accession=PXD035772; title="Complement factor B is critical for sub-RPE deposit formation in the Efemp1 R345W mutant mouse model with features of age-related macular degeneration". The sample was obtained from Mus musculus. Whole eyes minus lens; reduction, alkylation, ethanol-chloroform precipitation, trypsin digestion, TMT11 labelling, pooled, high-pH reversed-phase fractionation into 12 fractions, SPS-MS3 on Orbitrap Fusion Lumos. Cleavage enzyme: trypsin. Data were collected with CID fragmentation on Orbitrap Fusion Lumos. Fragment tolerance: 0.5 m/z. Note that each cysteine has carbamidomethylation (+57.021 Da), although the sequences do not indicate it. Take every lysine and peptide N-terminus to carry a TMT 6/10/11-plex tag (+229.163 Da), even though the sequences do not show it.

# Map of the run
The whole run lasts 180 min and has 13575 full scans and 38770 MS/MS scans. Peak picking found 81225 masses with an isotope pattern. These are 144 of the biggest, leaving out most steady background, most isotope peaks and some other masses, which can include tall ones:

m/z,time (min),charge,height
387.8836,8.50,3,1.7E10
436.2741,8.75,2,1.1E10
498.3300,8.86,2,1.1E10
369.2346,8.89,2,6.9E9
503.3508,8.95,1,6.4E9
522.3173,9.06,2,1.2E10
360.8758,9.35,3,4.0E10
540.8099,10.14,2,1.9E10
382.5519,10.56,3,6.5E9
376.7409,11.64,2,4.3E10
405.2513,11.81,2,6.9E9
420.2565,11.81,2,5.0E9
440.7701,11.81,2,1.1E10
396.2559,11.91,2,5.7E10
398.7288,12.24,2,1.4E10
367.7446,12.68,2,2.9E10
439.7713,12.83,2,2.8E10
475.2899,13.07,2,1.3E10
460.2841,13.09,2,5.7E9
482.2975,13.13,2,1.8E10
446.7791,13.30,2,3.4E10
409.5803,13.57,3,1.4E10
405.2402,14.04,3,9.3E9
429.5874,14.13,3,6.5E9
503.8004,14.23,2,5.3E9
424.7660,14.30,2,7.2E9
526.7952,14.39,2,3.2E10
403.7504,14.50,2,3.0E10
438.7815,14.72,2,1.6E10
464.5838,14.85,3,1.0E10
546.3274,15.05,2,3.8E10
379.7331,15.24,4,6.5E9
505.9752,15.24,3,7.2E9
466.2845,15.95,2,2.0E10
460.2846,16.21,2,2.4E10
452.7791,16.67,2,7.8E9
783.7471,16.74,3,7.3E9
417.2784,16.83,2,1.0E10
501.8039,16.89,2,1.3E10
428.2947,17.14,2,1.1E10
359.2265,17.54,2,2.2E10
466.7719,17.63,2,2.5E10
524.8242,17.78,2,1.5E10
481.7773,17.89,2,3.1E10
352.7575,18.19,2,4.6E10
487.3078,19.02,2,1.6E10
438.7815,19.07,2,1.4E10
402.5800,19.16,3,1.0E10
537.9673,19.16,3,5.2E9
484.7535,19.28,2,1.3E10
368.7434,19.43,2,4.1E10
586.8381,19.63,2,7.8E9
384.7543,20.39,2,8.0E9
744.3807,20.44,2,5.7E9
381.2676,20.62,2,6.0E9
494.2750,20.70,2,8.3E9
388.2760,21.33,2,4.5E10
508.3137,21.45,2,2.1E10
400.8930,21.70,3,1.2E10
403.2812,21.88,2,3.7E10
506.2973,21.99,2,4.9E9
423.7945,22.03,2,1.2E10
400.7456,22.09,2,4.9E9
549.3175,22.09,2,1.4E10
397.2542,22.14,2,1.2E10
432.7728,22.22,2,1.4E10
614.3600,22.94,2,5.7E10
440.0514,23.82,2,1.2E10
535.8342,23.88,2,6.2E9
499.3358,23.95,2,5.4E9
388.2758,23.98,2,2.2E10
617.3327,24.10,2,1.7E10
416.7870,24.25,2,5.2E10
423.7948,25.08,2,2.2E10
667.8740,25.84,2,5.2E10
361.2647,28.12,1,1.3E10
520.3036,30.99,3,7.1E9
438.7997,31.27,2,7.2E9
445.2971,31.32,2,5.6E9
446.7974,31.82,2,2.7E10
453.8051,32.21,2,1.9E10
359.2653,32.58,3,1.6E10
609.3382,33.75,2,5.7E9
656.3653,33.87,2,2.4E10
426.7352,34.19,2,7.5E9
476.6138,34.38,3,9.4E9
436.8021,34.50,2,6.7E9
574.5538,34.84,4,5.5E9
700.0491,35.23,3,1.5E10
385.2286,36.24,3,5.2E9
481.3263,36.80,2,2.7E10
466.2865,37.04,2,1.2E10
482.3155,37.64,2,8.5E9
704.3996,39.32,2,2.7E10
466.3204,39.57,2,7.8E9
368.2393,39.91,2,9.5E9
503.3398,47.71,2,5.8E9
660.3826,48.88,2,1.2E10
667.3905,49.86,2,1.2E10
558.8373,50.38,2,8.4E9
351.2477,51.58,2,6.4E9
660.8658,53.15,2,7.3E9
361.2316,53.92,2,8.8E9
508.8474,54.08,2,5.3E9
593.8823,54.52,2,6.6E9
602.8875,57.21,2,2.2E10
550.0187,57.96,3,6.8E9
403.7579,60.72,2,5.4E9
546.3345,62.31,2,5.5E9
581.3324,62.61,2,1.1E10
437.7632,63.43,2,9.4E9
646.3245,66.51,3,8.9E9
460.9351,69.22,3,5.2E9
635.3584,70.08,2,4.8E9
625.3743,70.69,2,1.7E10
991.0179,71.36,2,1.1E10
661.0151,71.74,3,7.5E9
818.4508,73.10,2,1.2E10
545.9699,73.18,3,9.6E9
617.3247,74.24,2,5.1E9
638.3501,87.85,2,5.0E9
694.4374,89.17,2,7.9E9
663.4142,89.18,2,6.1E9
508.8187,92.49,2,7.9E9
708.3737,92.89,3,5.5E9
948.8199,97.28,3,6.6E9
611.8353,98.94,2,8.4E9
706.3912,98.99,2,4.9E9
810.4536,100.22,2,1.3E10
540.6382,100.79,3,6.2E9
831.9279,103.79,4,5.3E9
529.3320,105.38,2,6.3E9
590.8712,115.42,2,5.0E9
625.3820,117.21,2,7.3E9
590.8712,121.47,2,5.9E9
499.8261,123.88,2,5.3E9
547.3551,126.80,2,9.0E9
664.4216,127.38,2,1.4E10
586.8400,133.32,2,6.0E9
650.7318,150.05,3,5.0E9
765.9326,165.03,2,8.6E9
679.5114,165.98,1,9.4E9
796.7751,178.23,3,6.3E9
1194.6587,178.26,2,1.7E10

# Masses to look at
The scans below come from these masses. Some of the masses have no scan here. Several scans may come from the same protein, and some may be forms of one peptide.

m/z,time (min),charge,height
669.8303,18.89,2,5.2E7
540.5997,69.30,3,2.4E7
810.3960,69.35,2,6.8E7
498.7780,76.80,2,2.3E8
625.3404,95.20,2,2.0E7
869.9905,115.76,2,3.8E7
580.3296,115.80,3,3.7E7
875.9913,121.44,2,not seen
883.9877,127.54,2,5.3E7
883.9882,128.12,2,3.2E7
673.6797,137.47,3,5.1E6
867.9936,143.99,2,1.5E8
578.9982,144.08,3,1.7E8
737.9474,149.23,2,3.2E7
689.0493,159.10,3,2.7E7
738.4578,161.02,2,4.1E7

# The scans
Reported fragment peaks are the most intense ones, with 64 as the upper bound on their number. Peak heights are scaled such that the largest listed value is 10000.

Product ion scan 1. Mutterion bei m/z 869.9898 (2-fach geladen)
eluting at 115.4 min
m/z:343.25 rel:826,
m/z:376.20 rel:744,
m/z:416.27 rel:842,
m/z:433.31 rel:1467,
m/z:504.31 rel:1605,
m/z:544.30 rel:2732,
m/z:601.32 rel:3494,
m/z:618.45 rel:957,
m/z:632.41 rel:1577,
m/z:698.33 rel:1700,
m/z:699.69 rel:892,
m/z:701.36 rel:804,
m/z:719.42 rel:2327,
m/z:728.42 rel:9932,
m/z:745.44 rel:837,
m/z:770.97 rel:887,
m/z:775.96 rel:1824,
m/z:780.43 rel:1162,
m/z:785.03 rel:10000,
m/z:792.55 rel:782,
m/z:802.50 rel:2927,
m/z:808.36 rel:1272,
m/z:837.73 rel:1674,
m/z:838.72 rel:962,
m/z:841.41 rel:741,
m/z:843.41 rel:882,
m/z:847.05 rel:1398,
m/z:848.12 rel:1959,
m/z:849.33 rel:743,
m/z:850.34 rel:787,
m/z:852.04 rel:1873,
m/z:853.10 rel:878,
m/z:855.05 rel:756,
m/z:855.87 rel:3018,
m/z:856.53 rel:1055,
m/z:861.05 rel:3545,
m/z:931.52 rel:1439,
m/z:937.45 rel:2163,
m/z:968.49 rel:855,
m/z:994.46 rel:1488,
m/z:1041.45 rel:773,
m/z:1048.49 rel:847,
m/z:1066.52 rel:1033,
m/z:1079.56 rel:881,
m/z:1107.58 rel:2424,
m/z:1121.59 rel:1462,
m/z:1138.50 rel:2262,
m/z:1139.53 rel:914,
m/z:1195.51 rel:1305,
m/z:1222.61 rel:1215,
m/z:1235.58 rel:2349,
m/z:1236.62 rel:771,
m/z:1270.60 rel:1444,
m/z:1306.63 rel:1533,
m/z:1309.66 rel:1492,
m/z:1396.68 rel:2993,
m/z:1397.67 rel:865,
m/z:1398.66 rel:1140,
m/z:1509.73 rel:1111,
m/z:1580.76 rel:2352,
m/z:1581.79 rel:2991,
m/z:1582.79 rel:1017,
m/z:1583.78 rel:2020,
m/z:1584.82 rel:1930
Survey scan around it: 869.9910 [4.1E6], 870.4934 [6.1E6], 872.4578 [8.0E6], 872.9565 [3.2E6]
Annotation: y1 (376.20), y2 (433.31), y3 (504.31), y4 (632.41), y5 (745.44), y6 (802.50), y7 (931.52), y8 (1121.59), y9 (1222.61), y10 (1309.66), y11 (1396.68), b1 (343.25), b4 (618.45), b5 (808.36), b6 (937.45), b7 (994.46), b8 (1107.58), b9 (1235.58), b10 (1306.63), y2-NH3 (416.27), y5-NH3 (728.42), a5 (780.43), a8 (1079.56), precursor-H2O++ (861.05), b9 13C (1236.62), y11 13C (1397.67)
Proposed sequence: LSSTW[+3.9949]EGIQAGK, probability 0.90
From: Transaldolase (Taldo1, Q93092)

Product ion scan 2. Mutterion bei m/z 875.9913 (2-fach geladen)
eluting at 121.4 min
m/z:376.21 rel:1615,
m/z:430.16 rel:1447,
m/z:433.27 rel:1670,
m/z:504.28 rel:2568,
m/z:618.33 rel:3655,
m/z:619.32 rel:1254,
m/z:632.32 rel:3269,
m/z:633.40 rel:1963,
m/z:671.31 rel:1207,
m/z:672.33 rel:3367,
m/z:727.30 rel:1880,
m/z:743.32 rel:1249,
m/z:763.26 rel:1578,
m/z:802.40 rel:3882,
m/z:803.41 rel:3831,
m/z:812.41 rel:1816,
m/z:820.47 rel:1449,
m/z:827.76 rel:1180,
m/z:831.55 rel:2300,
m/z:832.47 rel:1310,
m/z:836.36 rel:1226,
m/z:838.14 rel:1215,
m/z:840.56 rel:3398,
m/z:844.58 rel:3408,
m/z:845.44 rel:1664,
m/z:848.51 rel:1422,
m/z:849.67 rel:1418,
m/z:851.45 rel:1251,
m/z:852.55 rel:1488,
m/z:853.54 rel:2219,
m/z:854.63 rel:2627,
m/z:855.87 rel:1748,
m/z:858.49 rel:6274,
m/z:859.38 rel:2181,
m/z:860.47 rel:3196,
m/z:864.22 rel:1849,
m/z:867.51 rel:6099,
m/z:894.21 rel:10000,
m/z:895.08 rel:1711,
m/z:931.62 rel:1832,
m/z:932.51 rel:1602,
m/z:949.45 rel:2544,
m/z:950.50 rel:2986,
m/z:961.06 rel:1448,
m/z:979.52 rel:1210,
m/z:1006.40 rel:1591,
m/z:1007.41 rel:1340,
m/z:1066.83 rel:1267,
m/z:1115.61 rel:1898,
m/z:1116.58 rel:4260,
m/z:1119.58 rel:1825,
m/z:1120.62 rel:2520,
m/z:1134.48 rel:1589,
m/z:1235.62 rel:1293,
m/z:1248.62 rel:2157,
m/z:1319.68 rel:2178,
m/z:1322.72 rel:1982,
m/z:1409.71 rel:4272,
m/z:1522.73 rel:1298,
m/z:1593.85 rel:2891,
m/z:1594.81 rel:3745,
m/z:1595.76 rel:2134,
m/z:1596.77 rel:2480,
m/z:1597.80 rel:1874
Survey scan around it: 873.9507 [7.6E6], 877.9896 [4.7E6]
Against scan 1, this peptide measures about 12.00 Da heavier. Shared peaks include scan 1's b4, y1, y2, y3, y4, y6 and y7. Shifted by that mass: scan 1's b5 to 820.47, b6 to 949.45, b7 to 1006.40, b8 to 1119.58.
Annotation: y1 (376.21), y2 (433.27), y3 (504.28), y4 (632.32), y6 (802.40), y7 (931.62), b2 (430.16), b4 (618.33), b5 (820.47), b6 (949.45), b7 (1006.40), b8 (1119.58), y8-NH3 (1116.58), b4 13C (619.32)
Proposed sequence: LSSTW[+15.9949]EGIQAGK, probability 0.75
From: Transaldolase (Taldo1, Q93092), if the peptide is right

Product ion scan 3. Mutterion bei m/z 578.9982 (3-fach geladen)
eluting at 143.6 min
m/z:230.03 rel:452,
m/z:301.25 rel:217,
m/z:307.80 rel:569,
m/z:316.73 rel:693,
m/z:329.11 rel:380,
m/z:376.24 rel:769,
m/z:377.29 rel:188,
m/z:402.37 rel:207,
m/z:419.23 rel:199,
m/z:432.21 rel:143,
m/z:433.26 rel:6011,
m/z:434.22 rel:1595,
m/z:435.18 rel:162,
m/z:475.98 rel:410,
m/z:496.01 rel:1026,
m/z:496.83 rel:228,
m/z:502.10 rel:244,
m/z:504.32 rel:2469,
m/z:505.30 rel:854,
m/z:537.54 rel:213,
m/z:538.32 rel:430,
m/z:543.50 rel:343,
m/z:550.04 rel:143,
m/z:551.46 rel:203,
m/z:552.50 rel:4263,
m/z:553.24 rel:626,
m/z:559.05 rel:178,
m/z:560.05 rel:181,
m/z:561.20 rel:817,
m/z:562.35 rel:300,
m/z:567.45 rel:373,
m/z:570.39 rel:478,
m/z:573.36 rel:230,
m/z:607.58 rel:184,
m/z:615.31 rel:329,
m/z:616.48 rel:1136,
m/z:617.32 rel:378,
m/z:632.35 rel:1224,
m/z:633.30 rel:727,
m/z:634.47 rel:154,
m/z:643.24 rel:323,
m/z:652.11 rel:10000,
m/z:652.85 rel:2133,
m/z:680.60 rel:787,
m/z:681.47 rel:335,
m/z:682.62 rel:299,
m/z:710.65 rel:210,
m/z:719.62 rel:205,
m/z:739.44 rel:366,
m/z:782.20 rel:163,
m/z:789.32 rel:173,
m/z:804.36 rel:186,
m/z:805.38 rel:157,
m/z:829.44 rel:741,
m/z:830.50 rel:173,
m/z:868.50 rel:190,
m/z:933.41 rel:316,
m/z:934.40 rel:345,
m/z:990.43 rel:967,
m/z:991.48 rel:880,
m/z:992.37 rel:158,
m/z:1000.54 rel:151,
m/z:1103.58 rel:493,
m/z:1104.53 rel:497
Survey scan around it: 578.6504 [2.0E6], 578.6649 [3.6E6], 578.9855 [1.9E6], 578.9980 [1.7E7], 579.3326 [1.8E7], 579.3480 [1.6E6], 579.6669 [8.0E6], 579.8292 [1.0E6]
Against scan 1, the neutral mass is about 3.99 Da lighter. Shared peaks include scan 1's y1, y2, y3 and y4. Moved by the same mass: that scan's b6 to 933.41, b7 to 990.43, b8 to 1103.58.
Annotation: y1 (376.24), y2 (433.26), y3 (504.32), y4 (632.35), y4++ (316.73), b6 (933.41), b7 (990.43), b7++ (496.01), b8 (1103.58), b8++ (552.50), b9++ (616.48), b10++ (652.11), y4-NH3 (615.31), y1 13C (377.29), y2 13C (434.22), y3 13C (505.30)
Proposed sequence: LSSTWEGIQAGK, probability 0.99
From: Transaldolase (Taldo1, Q93092)

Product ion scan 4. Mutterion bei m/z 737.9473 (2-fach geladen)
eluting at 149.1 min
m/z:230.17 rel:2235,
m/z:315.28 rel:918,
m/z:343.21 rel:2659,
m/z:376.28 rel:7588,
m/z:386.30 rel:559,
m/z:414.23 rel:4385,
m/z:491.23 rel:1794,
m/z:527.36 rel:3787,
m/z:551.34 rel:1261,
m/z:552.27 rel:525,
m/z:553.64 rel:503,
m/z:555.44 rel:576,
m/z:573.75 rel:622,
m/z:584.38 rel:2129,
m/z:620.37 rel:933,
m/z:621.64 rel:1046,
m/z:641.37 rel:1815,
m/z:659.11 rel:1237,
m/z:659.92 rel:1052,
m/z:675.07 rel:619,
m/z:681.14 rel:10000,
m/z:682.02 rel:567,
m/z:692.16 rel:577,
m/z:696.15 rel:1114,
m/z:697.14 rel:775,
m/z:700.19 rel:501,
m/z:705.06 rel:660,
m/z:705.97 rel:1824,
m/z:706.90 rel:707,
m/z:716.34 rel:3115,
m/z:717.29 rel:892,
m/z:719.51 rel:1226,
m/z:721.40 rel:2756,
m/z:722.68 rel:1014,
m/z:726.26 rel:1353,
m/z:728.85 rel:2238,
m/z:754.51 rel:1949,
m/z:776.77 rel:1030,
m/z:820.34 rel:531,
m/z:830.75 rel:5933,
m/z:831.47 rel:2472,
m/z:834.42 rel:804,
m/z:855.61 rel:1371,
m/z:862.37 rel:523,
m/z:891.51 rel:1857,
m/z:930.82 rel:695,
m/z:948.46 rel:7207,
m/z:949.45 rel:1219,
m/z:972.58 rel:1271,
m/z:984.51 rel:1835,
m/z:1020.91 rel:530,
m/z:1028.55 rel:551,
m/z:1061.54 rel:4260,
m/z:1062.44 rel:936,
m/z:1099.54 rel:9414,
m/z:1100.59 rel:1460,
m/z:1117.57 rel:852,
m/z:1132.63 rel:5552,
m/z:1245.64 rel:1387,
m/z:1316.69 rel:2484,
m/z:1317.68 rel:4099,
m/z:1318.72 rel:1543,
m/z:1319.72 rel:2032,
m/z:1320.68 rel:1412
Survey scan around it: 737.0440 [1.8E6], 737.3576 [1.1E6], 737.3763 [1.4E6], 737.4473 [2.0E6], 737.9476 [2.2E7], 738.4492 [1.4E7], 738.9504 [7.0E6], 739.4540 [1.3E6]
Annotation: y1 (376.28), y2 (491.23), y3 (620.37), y4 (721.40), y5 (834.42), y6 (891.51), y7 (948.46), y8 (1061.54), y9 (1132.63), b1 (343.21), b2 (414.23), b3 (527.36), b4 (584.38), b5 (641.37), b6 (754.51), b7 (855.61), b8 (984.51), b9 (1099.54), a1 (315.28), a2 (386.30), precursor-H2O++ (728.85), y7 13C (949.45), y8 13C (1062.44), b9 13C (1100.59)
Proposed sequence: LALGGLTEDK, probability 0.99
From: Golgb1 protein (Golgb1, B2RWW2)

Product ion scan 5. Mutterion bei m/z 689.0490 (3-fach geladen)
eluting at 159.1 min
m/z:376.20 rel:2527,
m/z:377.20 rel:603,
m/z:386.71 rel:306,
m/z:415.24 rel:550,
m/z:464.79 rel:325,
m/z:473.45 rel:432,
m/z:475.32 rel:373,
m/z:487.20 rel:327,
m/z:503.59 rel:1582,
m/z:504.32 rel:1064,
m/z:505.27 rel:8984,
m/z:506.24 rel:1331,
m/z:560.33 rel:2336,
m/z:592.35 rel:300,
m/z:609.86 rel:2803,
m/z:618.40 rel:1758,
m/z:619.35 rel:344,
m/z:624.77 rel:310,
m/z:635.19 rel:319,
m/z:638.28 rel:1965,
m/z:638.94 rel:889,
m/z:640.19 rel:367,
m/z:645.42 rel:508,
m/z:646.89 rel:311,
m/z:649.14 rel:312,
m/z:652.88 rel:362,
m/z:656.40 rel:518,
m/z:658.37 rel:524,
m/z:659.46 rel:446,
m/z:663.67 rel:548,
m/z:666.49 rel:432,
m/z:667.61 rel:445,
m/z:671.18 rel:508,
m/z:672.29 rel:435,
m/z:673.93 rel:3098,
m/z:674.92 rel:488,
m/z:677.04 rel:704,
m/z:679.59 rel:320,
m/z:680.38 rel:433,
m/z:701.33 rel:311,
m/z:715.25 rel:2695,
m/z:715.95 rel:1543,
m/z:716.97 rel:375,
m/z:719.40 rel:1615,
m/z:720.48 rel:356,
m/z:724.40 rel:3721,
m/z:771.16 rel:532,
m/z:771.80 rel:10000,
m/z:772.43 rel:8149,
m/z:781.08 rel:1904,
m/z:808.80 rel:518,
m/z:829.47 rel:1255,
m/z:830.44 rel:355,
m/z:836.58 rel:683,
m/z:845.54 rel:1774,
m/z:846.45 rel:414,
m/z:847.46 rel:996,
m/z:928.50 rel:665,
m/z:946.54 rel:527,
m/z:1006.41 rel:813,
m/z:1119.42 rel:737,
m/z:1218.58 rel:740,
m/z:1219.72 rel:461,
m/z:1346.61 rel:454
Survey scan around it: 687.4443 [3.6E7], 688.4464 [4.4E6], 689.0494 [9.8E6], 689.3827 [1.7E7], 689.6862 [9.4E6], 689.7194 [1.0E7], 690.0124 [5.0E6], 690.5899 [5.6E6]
Annotation: none
Proposed sequence: none found

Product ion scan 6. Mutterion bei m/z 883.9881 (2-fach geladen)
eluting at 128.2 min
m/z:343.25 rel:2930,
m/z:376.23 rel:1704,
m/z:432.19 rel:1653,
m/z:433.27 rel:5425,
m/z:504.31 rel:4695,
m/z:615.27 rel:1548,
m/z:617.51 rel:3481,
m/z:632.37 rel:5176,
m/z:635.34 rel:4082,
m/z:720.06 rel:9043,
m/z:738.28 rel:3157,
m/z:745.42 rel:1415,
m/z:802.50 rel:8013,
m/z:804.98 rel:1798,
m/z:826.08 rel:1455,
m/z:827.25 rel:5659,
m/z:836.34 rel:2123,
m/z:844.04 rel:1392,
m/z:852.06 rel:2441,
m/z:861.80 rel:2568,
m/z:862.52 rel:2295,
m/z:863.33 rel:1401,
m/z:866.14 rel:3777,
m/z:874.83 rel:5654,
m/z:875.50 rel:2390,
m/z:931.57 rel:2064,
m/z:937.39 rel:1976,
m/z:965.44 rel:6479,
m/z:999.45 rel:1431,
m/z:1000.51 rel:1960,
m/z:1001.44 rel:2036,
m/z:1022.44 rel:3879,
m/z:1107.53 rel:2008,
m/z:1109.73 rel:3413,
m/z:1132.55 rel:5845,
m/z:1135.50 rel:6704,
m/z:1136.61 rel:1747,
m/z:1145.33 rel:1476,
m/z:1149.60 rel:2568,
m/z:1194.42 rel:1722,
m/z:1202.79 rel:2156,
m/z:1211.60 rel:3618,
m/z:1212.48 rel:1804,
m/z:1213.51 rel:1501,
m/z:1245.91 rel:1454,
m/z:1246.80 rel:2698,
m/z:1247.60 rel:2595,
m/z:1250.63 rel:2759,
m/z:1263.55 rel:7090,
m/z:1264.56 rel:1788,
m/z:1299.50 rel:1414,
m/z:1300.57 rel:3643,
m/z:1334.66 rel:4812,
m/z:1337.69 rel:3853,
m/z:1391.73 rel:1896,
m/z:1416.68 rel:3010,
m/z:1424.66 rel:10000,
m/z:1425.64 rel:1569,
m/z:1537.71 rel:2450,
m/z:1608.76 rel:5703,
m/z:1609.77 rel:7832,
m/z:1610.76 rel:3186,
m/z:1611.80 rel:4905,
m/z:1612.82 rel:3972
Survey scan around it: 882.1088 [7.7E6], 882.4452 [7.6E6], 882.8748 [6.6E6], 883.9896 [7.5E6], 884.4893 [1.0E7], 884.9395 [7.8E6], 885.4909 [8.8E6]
Compared with scan 3, this peptide measures about 31.99 Da heavier. The peaks in common include scan 3's y1, y2, y3 and y4. Moved by the same mass: scan 3's b6 to 965.44, b7 to 1022.44, b8 to 1135.50.
Annotation: y1 (376.23), y2 (433.27), y3 (504.31), y4 (632.37), y5 (745.42), y6 (802.50), y7 (931.57), y8 (1149.60), y9 (1250.63), y10 (1337.69), y11 (1424.66), b1 (343.25), b5 (836.34), b6 (965.44), b7 (1022.44), b8 (1135.50), b9 (1263.55), b10 (1334.66), b11 (1391.73), y4-NH3 (615.27), a8 (1107.53), precursor-H2O++ (874.83), b8 13C (1136.61), b9 13C (1264.56), y11 13C (1425.64)
Proposed sequence: LSSTW[+31.9898]EGIQAGK, probability 0.90
From: Transaldolase (Taldo1, Q93092)

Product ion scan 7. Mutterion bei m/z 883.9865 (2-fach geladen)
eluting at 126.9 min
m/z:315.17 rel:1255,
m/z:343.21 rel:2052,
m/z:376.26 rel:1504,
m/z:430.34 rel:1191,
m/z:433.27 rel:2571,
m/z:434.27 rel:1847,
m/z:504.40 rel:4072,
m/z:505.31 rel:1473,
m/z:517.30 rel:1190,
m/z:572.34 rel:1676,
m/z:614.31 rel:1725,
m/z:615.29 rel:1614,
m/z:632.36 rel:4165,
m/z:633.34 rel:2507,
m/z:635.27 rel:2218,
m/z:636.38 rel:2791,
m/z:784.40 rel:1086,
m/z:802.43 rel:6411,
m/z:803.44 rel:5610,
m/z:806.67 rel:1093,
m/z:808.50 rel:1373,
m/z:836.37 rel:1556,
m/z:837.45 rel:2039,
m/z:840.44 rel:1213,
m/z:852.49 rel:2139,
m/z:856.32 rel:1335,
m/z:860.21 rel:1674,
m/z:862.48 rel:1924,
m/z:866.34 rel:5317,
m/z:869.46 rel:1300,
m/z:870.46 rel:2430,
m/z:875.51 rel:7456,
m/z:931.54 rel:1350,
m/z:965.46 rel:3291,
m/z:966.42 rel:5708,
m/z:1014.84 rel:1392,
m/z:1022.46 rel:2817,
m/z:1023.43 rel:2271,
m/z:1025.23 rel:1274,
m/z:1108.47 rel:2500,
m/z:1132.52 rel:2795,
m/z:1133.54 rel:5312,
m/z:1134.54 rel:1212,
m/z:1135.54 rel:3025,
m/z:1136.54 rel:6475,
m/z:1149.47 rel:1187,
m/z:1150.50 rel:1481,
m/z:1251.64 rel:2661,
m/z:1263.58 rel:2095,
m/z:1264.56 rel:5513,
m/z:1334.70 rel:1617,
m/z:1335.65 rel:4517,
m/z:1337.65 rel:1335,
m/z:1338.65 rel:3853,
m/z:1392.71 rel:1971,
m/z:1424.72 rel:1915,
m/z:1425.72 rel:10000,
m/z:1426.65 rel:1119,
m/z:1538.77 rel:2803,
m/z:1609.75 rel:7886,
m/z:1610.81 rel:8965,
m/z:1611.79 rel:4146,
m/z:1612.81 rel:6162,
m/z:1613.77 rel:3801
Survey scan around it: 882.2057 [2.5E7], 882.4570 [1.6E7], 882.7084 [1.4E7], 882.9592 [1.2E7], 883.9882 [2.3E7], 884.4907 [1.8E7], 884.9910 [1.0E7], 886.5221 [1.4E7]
Same precursor as scan 6. Shared peaks include that scan's y2, y3, y4, y6, y7, y8, y10 and y11.
Annotation: y1 (376.26), y2 (433.27), y3 (504.40), y4 (632.36), y6 (802.43), y7 (931.54), y8 (1149.47), y10 (1337.65), y11 (1424.72), b1 (343.21), b2 (430.34), b3 (517.30), b5 (836.37), b6 (965.46), b7 (1022.46), b8 (1135.54), b9 (1263.58), b10 (1334.70), y4-H2O (614.31), y8-NH3 (1132.52), a1 (315.17), a5 (808.50), y3 13C (505.31), b7 13C (1023.43)
Proposed sequence: LSSTW[+31.9898]EGIQAGK, probability 0.90
From: Transaldolase (Taldo1, Q93092)

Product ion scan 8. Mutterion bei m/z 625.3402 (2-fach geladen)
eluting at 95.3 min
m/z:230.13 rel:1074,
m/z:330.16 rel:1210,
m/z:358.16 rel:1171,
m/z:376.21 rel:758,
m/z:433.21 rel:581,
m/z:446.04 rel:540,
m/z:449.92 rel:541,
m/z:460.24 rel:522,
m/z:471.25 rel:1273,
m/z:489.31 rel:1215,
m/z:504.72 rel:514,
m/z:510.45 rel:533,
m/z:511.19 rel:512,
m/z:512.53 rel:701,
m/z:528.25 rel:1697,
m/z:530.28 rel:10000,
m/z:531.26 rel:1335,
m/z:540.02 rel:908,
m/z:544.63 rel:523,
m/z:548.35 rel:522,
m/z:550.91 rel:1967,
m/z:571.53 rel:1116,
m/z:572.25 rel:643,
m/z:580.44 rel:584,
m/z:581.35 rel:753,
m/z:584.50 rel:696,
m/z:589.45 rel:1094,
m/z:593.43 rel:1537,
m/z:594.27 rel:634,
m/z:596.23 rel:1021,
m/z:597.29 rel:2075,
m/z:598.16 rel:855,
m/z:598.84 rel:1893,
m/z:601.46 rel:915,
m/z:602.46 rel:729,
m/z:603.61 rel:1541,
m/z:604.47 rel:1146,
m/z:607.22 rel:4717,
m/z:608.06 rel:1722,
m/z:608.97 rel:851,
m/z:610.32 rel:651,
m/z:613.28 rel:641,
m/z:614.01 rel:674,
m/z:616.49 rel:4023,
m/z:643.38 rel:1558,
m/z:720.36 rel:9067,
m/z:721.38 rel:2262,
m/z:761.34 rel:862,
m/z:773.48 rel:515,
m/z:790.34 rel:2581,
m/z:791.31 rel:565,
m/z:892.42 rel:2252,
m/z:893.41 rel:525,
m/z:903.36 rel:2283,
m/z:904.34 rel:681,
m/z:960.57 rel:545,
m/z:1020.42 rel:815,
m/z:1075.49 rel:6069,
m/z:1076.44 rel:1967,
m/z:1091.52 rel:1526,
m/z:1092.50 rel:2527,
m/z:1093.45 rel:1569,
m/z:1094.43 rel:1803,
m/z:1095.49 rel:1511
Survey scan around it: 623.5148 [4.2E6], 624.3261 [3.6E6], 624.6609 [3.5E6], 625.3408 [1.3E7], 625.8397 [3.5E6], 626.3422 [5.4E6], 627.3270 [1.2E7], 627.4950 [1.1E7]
Annotation: y4 (460.24), y5 (607.22), y6 (720.36), y8 (892.42), b1 (358.16), b3 (530.28), b4 (643.38), b5 (790.34), b6 (903.36), b7 (960.57), b8 (1075.49), b5-NH3 (773.48), a1 (330.16), precursor-H2O++ (616.49), b3 13C (531.26), y5 13C (608.06), y6 13C (721.38), b5 13C (791.31), y8 13C (893.41), b6 13C (904.34), b8 13C (1076.44)
Proposed sequence: QGDIFLGDR, probability 0.99
From: Lysine-specific demethylase 2A (Kdm2a, P59997)

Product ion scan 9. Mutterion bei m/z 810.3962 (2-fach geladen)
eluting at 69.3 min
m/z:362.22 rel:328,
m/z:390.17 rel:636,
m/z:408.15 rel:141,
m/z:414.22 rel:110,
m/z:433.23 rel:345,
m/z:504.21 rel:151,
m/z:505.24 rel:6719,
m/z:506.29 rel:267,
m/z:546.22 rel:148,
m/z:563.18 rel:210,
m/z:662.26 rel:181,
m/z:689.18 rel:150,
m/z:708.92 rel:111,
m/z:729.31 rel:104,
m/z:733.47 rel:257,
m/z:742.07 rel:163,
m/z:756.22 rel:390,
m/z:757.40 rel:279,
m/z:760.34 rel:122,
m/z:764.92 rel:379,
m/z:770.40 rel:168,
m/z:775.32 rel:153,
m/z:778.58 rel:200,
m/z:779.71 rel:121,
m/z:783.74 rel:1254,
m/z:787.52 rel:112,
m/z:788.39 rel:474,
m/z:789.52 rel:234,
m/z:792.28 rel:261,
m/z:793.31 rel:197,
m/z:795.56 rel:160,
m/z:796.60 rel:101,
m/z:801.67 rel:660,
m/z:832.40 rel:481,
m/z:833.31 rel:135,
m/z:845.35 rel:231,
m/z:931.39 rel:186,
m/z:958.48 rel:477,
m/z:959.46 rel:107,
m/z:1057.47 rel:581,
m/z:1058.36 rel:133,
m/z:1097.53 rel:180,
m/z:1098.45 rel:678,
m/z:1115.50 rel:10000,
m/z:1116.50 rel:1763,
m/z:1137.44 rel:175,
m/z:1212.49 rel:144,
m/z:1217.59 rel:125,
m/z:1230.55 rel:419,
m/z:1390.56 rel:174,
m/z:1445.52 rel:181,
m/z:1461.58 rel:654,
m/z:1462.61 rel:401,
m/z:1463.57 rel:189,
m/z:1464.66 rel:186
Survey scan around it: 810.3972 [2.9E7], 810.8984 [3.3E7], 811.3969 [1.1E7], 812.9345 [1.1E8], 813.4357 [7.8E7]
Annotation: y4 (563.18), y5 (662.26), y7 (832.40), y10 (1115.50), y11 (1230.55), b1 (390.17), b2 (505.24), b5 (788.39), b6 (845.35), b7 (958.48), b8 (1057.47), b9 (1217.59), y10-NH3 (1098.45), a1 (362.22), b2 13C (506.29), b5 13C (789.52), y7 13C (833.31), b7 13C (959.46), b8 13C (1058.36), y10 13C (1116.50)
Proposed sequence: CDPSVGLVCNNR, probability 0.99
From: Mucin-2 (Muc5ac, E9QAQ8)

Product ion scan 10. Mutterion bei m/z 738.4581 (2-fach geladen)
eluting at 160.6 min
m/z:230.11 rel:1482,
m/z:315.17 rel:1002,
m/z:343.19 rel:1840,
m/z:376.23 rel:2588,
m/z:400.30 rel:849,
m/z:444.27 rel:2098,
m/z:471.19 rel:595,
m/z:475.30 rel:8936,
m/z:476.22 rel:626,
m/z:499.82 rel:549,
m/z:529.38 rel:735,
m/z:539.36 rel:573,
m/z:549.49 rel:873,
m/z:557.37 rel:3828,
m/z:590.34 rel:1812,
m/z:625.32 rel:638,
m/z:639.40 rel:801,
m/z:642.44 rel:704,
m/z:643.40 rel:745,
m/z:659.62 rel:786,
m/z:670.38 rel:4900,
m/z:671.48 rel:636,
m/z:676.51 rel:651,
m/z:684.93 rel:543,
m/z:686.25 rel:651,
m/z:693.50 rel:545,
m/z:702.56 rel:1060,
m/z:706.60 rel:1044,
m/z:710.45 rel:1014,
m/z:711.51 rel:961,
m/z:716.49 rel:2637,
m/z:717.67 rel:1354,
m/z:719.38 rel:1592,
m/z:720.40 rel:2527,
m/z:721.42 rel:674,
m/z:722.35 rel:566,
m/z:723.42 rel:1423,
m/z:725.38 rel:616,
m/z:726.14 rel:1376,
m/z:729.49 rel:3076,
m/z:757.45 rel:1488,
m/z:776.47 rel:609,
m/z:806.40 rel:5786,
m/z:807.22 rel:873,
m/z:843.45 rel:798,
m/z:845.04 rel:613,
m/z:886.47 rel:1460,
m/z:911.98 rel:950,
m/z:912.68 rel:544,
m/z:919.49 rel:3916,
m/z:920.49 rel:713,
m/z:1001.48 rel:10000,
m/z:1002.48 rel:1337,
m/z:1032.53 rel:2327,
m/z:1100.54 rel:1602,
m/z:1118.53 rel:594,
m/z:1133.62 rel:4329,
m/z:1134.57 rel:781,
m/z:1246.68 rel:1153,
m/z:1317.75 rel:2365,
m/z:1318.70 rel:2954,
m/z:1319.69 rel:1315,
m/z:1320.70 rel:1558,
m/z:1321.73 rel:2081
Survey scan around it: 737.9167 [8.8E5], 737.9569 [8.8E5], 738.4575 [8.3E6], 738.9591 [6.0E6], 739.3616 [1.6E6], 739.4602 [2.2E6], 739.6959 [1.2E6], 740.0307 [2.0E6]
Annotation: y1 (376.23), y2 (475.30), y3 (590.34), y4 (719.38), y5 (806.40), y6 (919.49), y7 (1032.53), y8 (1133.62), b1 (343.19), b2 (444.27), b3 (557.37), b4 (670.38), b5 (757.45), b6 (886.47), b7 (1001.48), b8 (1100.54), b3-H2O (539.36), a1 (315.17), a3 (529.38), a4 (642.44), precursor-H2O++ (729.49), y2 13C (476.22), b4 13C (671.48), y5 13C (807.22), y6 13C (920.49), b7 13C (1002.48), y8 13C (1134.57)
Proposed sequence: LTLISEDVK, probability 0.99
From: Tyrosine-protein phosphatase non-receptor type 1 (Ptpn1, P35821)

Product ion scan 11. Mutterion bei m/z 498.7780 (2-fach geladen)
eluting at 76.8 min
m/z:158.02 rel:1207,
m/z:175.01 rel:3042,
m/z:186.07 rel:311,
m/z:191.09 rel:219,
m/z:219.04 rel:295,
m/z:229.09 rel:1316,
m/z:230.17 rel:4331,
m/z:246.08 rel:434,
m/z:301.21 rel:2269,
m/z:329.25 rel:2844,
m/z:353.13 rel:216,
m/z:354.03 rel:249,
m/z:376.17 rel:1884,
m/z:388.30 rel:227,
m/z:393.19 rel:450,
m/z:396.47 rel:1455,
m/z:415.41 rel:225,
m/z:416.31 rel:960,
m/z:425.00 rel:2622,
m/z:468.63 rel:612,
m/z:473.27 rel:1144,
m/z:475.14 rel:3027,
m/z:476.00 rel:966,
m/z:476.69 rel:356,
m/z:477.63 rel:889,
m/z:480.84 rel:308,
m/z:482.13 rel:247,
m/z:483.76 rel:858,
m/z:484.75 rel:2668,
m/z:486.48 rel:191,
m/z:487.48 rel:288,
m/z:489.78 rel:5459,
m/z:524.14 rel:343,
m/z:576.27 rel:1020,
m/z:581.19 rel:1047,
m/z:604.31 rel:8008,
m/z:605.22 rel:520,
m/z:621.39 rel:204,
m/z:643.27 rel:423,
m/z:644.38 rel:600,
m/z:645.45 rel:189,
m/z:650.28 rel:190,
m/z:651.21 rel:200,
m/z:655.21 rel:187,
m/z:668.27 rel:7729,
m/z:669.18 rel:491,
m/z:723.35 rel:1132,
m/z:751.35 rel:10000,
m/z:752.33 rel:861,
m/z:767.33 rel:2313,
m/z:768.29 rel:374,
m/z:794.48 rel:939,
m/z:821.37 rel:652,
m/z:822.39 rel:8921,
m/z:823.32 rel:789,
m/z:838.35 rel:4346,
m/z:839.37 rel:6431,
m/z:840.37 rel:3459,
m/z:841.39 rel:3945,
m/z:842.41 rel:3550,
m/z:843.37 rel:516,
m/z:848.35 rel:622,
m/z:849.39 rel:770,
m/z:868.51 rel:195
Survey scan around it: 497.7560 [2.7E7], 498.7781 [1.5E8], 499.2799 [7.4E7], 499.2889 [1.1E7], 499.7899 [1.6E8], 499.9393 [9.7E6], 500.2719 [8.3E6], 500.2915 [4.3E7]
Annotation: y1 (175.01), y2 (246.08), y3 (393.19), y4 (524.14), y5 (581.19), y6 (668.27), b1 (329.25), b2 (416.31), b3 (473.27), b4 (604.31), b5 (751.35), b6 (822.39), y1-NH3 (158.02), y2-NH3 (229.09), y3-NH3 (376.17), y6-H2O (650.28), y6-NH3 (651.21), a1 (301.21), a2 (388.30), a4 (576.27), a5 (723.35), precursor-H2O++ (489.78), b4 13C (605.22), y6 13C (669.18), b5 13C (752.33), b6 13C (823.32)
Proposed sequence: VSGMFAR, probability 0.99
From: Vesicular inhibitory amino acid transporter (Slc32a1, O35633)

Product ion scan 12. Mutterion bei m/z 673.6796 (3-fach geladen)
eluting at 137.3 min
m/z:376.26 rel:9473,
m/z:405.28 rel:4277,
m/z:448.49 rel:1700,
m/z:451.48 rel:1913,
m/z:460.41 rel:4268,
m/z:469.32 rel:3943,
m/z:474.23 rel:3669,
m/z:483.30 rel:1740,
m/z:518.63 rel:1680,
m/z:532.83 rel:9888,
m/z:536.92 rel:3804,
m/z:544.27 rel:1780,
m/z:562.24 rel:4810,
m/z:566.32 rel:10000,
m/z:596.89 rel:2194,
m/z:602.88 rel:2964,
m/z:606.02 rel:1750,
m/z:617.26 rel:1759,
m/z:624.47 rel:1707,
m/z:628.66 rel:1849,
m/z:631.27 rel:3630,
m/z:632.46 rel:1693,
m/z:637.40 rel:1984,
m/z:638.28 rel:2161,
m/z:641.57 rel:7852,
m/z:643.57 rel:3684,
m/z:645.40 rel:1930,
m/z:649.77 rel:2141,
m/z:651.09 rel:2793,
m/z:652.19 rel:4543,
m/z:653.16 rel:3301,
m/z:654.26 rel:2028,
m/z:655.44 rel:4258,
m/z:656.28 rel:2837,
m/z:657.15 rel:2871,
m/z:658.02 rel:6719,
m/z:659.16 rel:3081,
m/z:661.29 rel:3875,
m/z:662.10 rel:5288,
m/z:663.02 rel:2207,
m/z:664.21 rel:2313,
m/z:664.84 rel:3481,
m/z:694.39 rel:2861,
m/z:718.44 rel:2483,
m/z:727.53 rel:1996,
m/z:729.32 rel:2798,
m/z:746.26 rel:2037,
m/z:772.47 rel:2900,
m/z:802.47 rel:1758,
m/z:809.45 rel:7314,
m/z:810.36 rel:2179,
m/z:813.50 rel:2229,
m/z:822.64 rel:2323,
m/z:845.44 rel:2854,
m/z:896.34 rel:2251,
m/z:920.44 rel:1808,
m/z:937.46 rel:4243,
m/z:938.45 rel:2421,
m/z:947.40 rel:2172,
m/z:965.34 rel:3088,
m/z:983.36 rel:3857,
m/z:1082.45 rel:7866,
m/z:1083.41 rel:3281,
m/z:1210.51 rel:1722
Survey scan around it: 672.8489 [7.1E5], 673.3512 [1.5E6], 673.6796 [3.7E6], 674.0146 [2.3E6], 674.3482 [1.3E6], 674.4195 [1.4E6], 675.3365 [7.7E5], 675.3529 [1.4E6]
Annotation: y1 (376.26), y2 (566.32), y4 (809.45), y5 (937.46), y5++ (469.32), y6++ (518.63), y7++ (562.24), b3 (637.40), b6 (896.34), b7 (983.36), b8 (1082.45), b11++ (727.53), b12++ (822.64), y5-NH3 (920.44), b7-H2O++ (483.30), b8-H2O++ (532.83), b11-H2O++ (718.44), y4++ or b5++ (405.28), b9-H2O++ or y8-H2O++ (596.89), y8++ or b9++ (606.02), y3 or b4 (694.39), y8 or b9 (1210.51), y4 13C (810.36), y5 13C (938.45), b8 13C (1083.41)
Proposed sequence: FIM[+15.9949]GDSSVQDQW[+3.9949]K, probability 0.85
From: Tyrosine-protein phosphatase non-receptor type 1 (Ptpn1, P35821)

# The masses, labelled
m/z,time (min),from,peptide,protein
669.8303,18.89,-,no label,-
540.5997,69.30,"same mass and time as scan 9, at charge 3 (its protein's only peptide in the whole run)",CDPSVGLVCNNR,Muc5ac (rests on one peptide)
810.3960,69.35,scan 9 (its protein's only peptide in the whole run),CDPSVGLVCNNR,Muc5ac (rests on one peptide)
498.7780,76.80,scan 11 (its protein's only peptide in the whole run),VSGMFAR,Slc32a1 (rests on one peptide)
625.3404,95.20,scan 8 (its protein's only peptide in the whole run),QGDIFLGDR,Kdm2a (rests on one peptide)
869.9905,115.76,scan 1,LSSTW[+3.9949]EGIQAGK,Taldo1
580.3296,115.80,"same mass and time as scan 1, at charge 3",LSSTW[+3.9949]EGIQAGK,Taldo1
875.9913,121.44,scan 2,LSSTW[+15.9949]EGIQAGK (uncertain),"Taldo1, if the peptide is right"
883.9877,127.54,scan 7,LSSTW[+31.9898]EGIQAGK,Taldo1
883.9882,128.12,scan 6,LSSTW[+31.9898]EGIQAGK,Taldo1
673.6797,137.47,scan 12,FIM[+15.9949]GDSSVQDQW[+3.9949]K,Ptpn1
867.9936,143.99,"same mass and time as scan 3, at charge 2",LSSTWEGIQAGK,Taldo1
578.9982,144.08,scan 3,LSSTWEGIQAGK,Taldo1
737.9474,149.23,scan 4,LALGGLTEDK,Golgb1
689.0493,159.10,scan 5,no label,-
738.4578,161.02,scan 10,LTLISEDVK,Ptpn1

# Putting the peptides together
- Scans 10 and 12: 2 peptides of Tyrosine-protein phosphatase non-receptor type 1 (Ptpn1, P35821). These scans cover residues 142-150 and 280-292 of its 432 residues.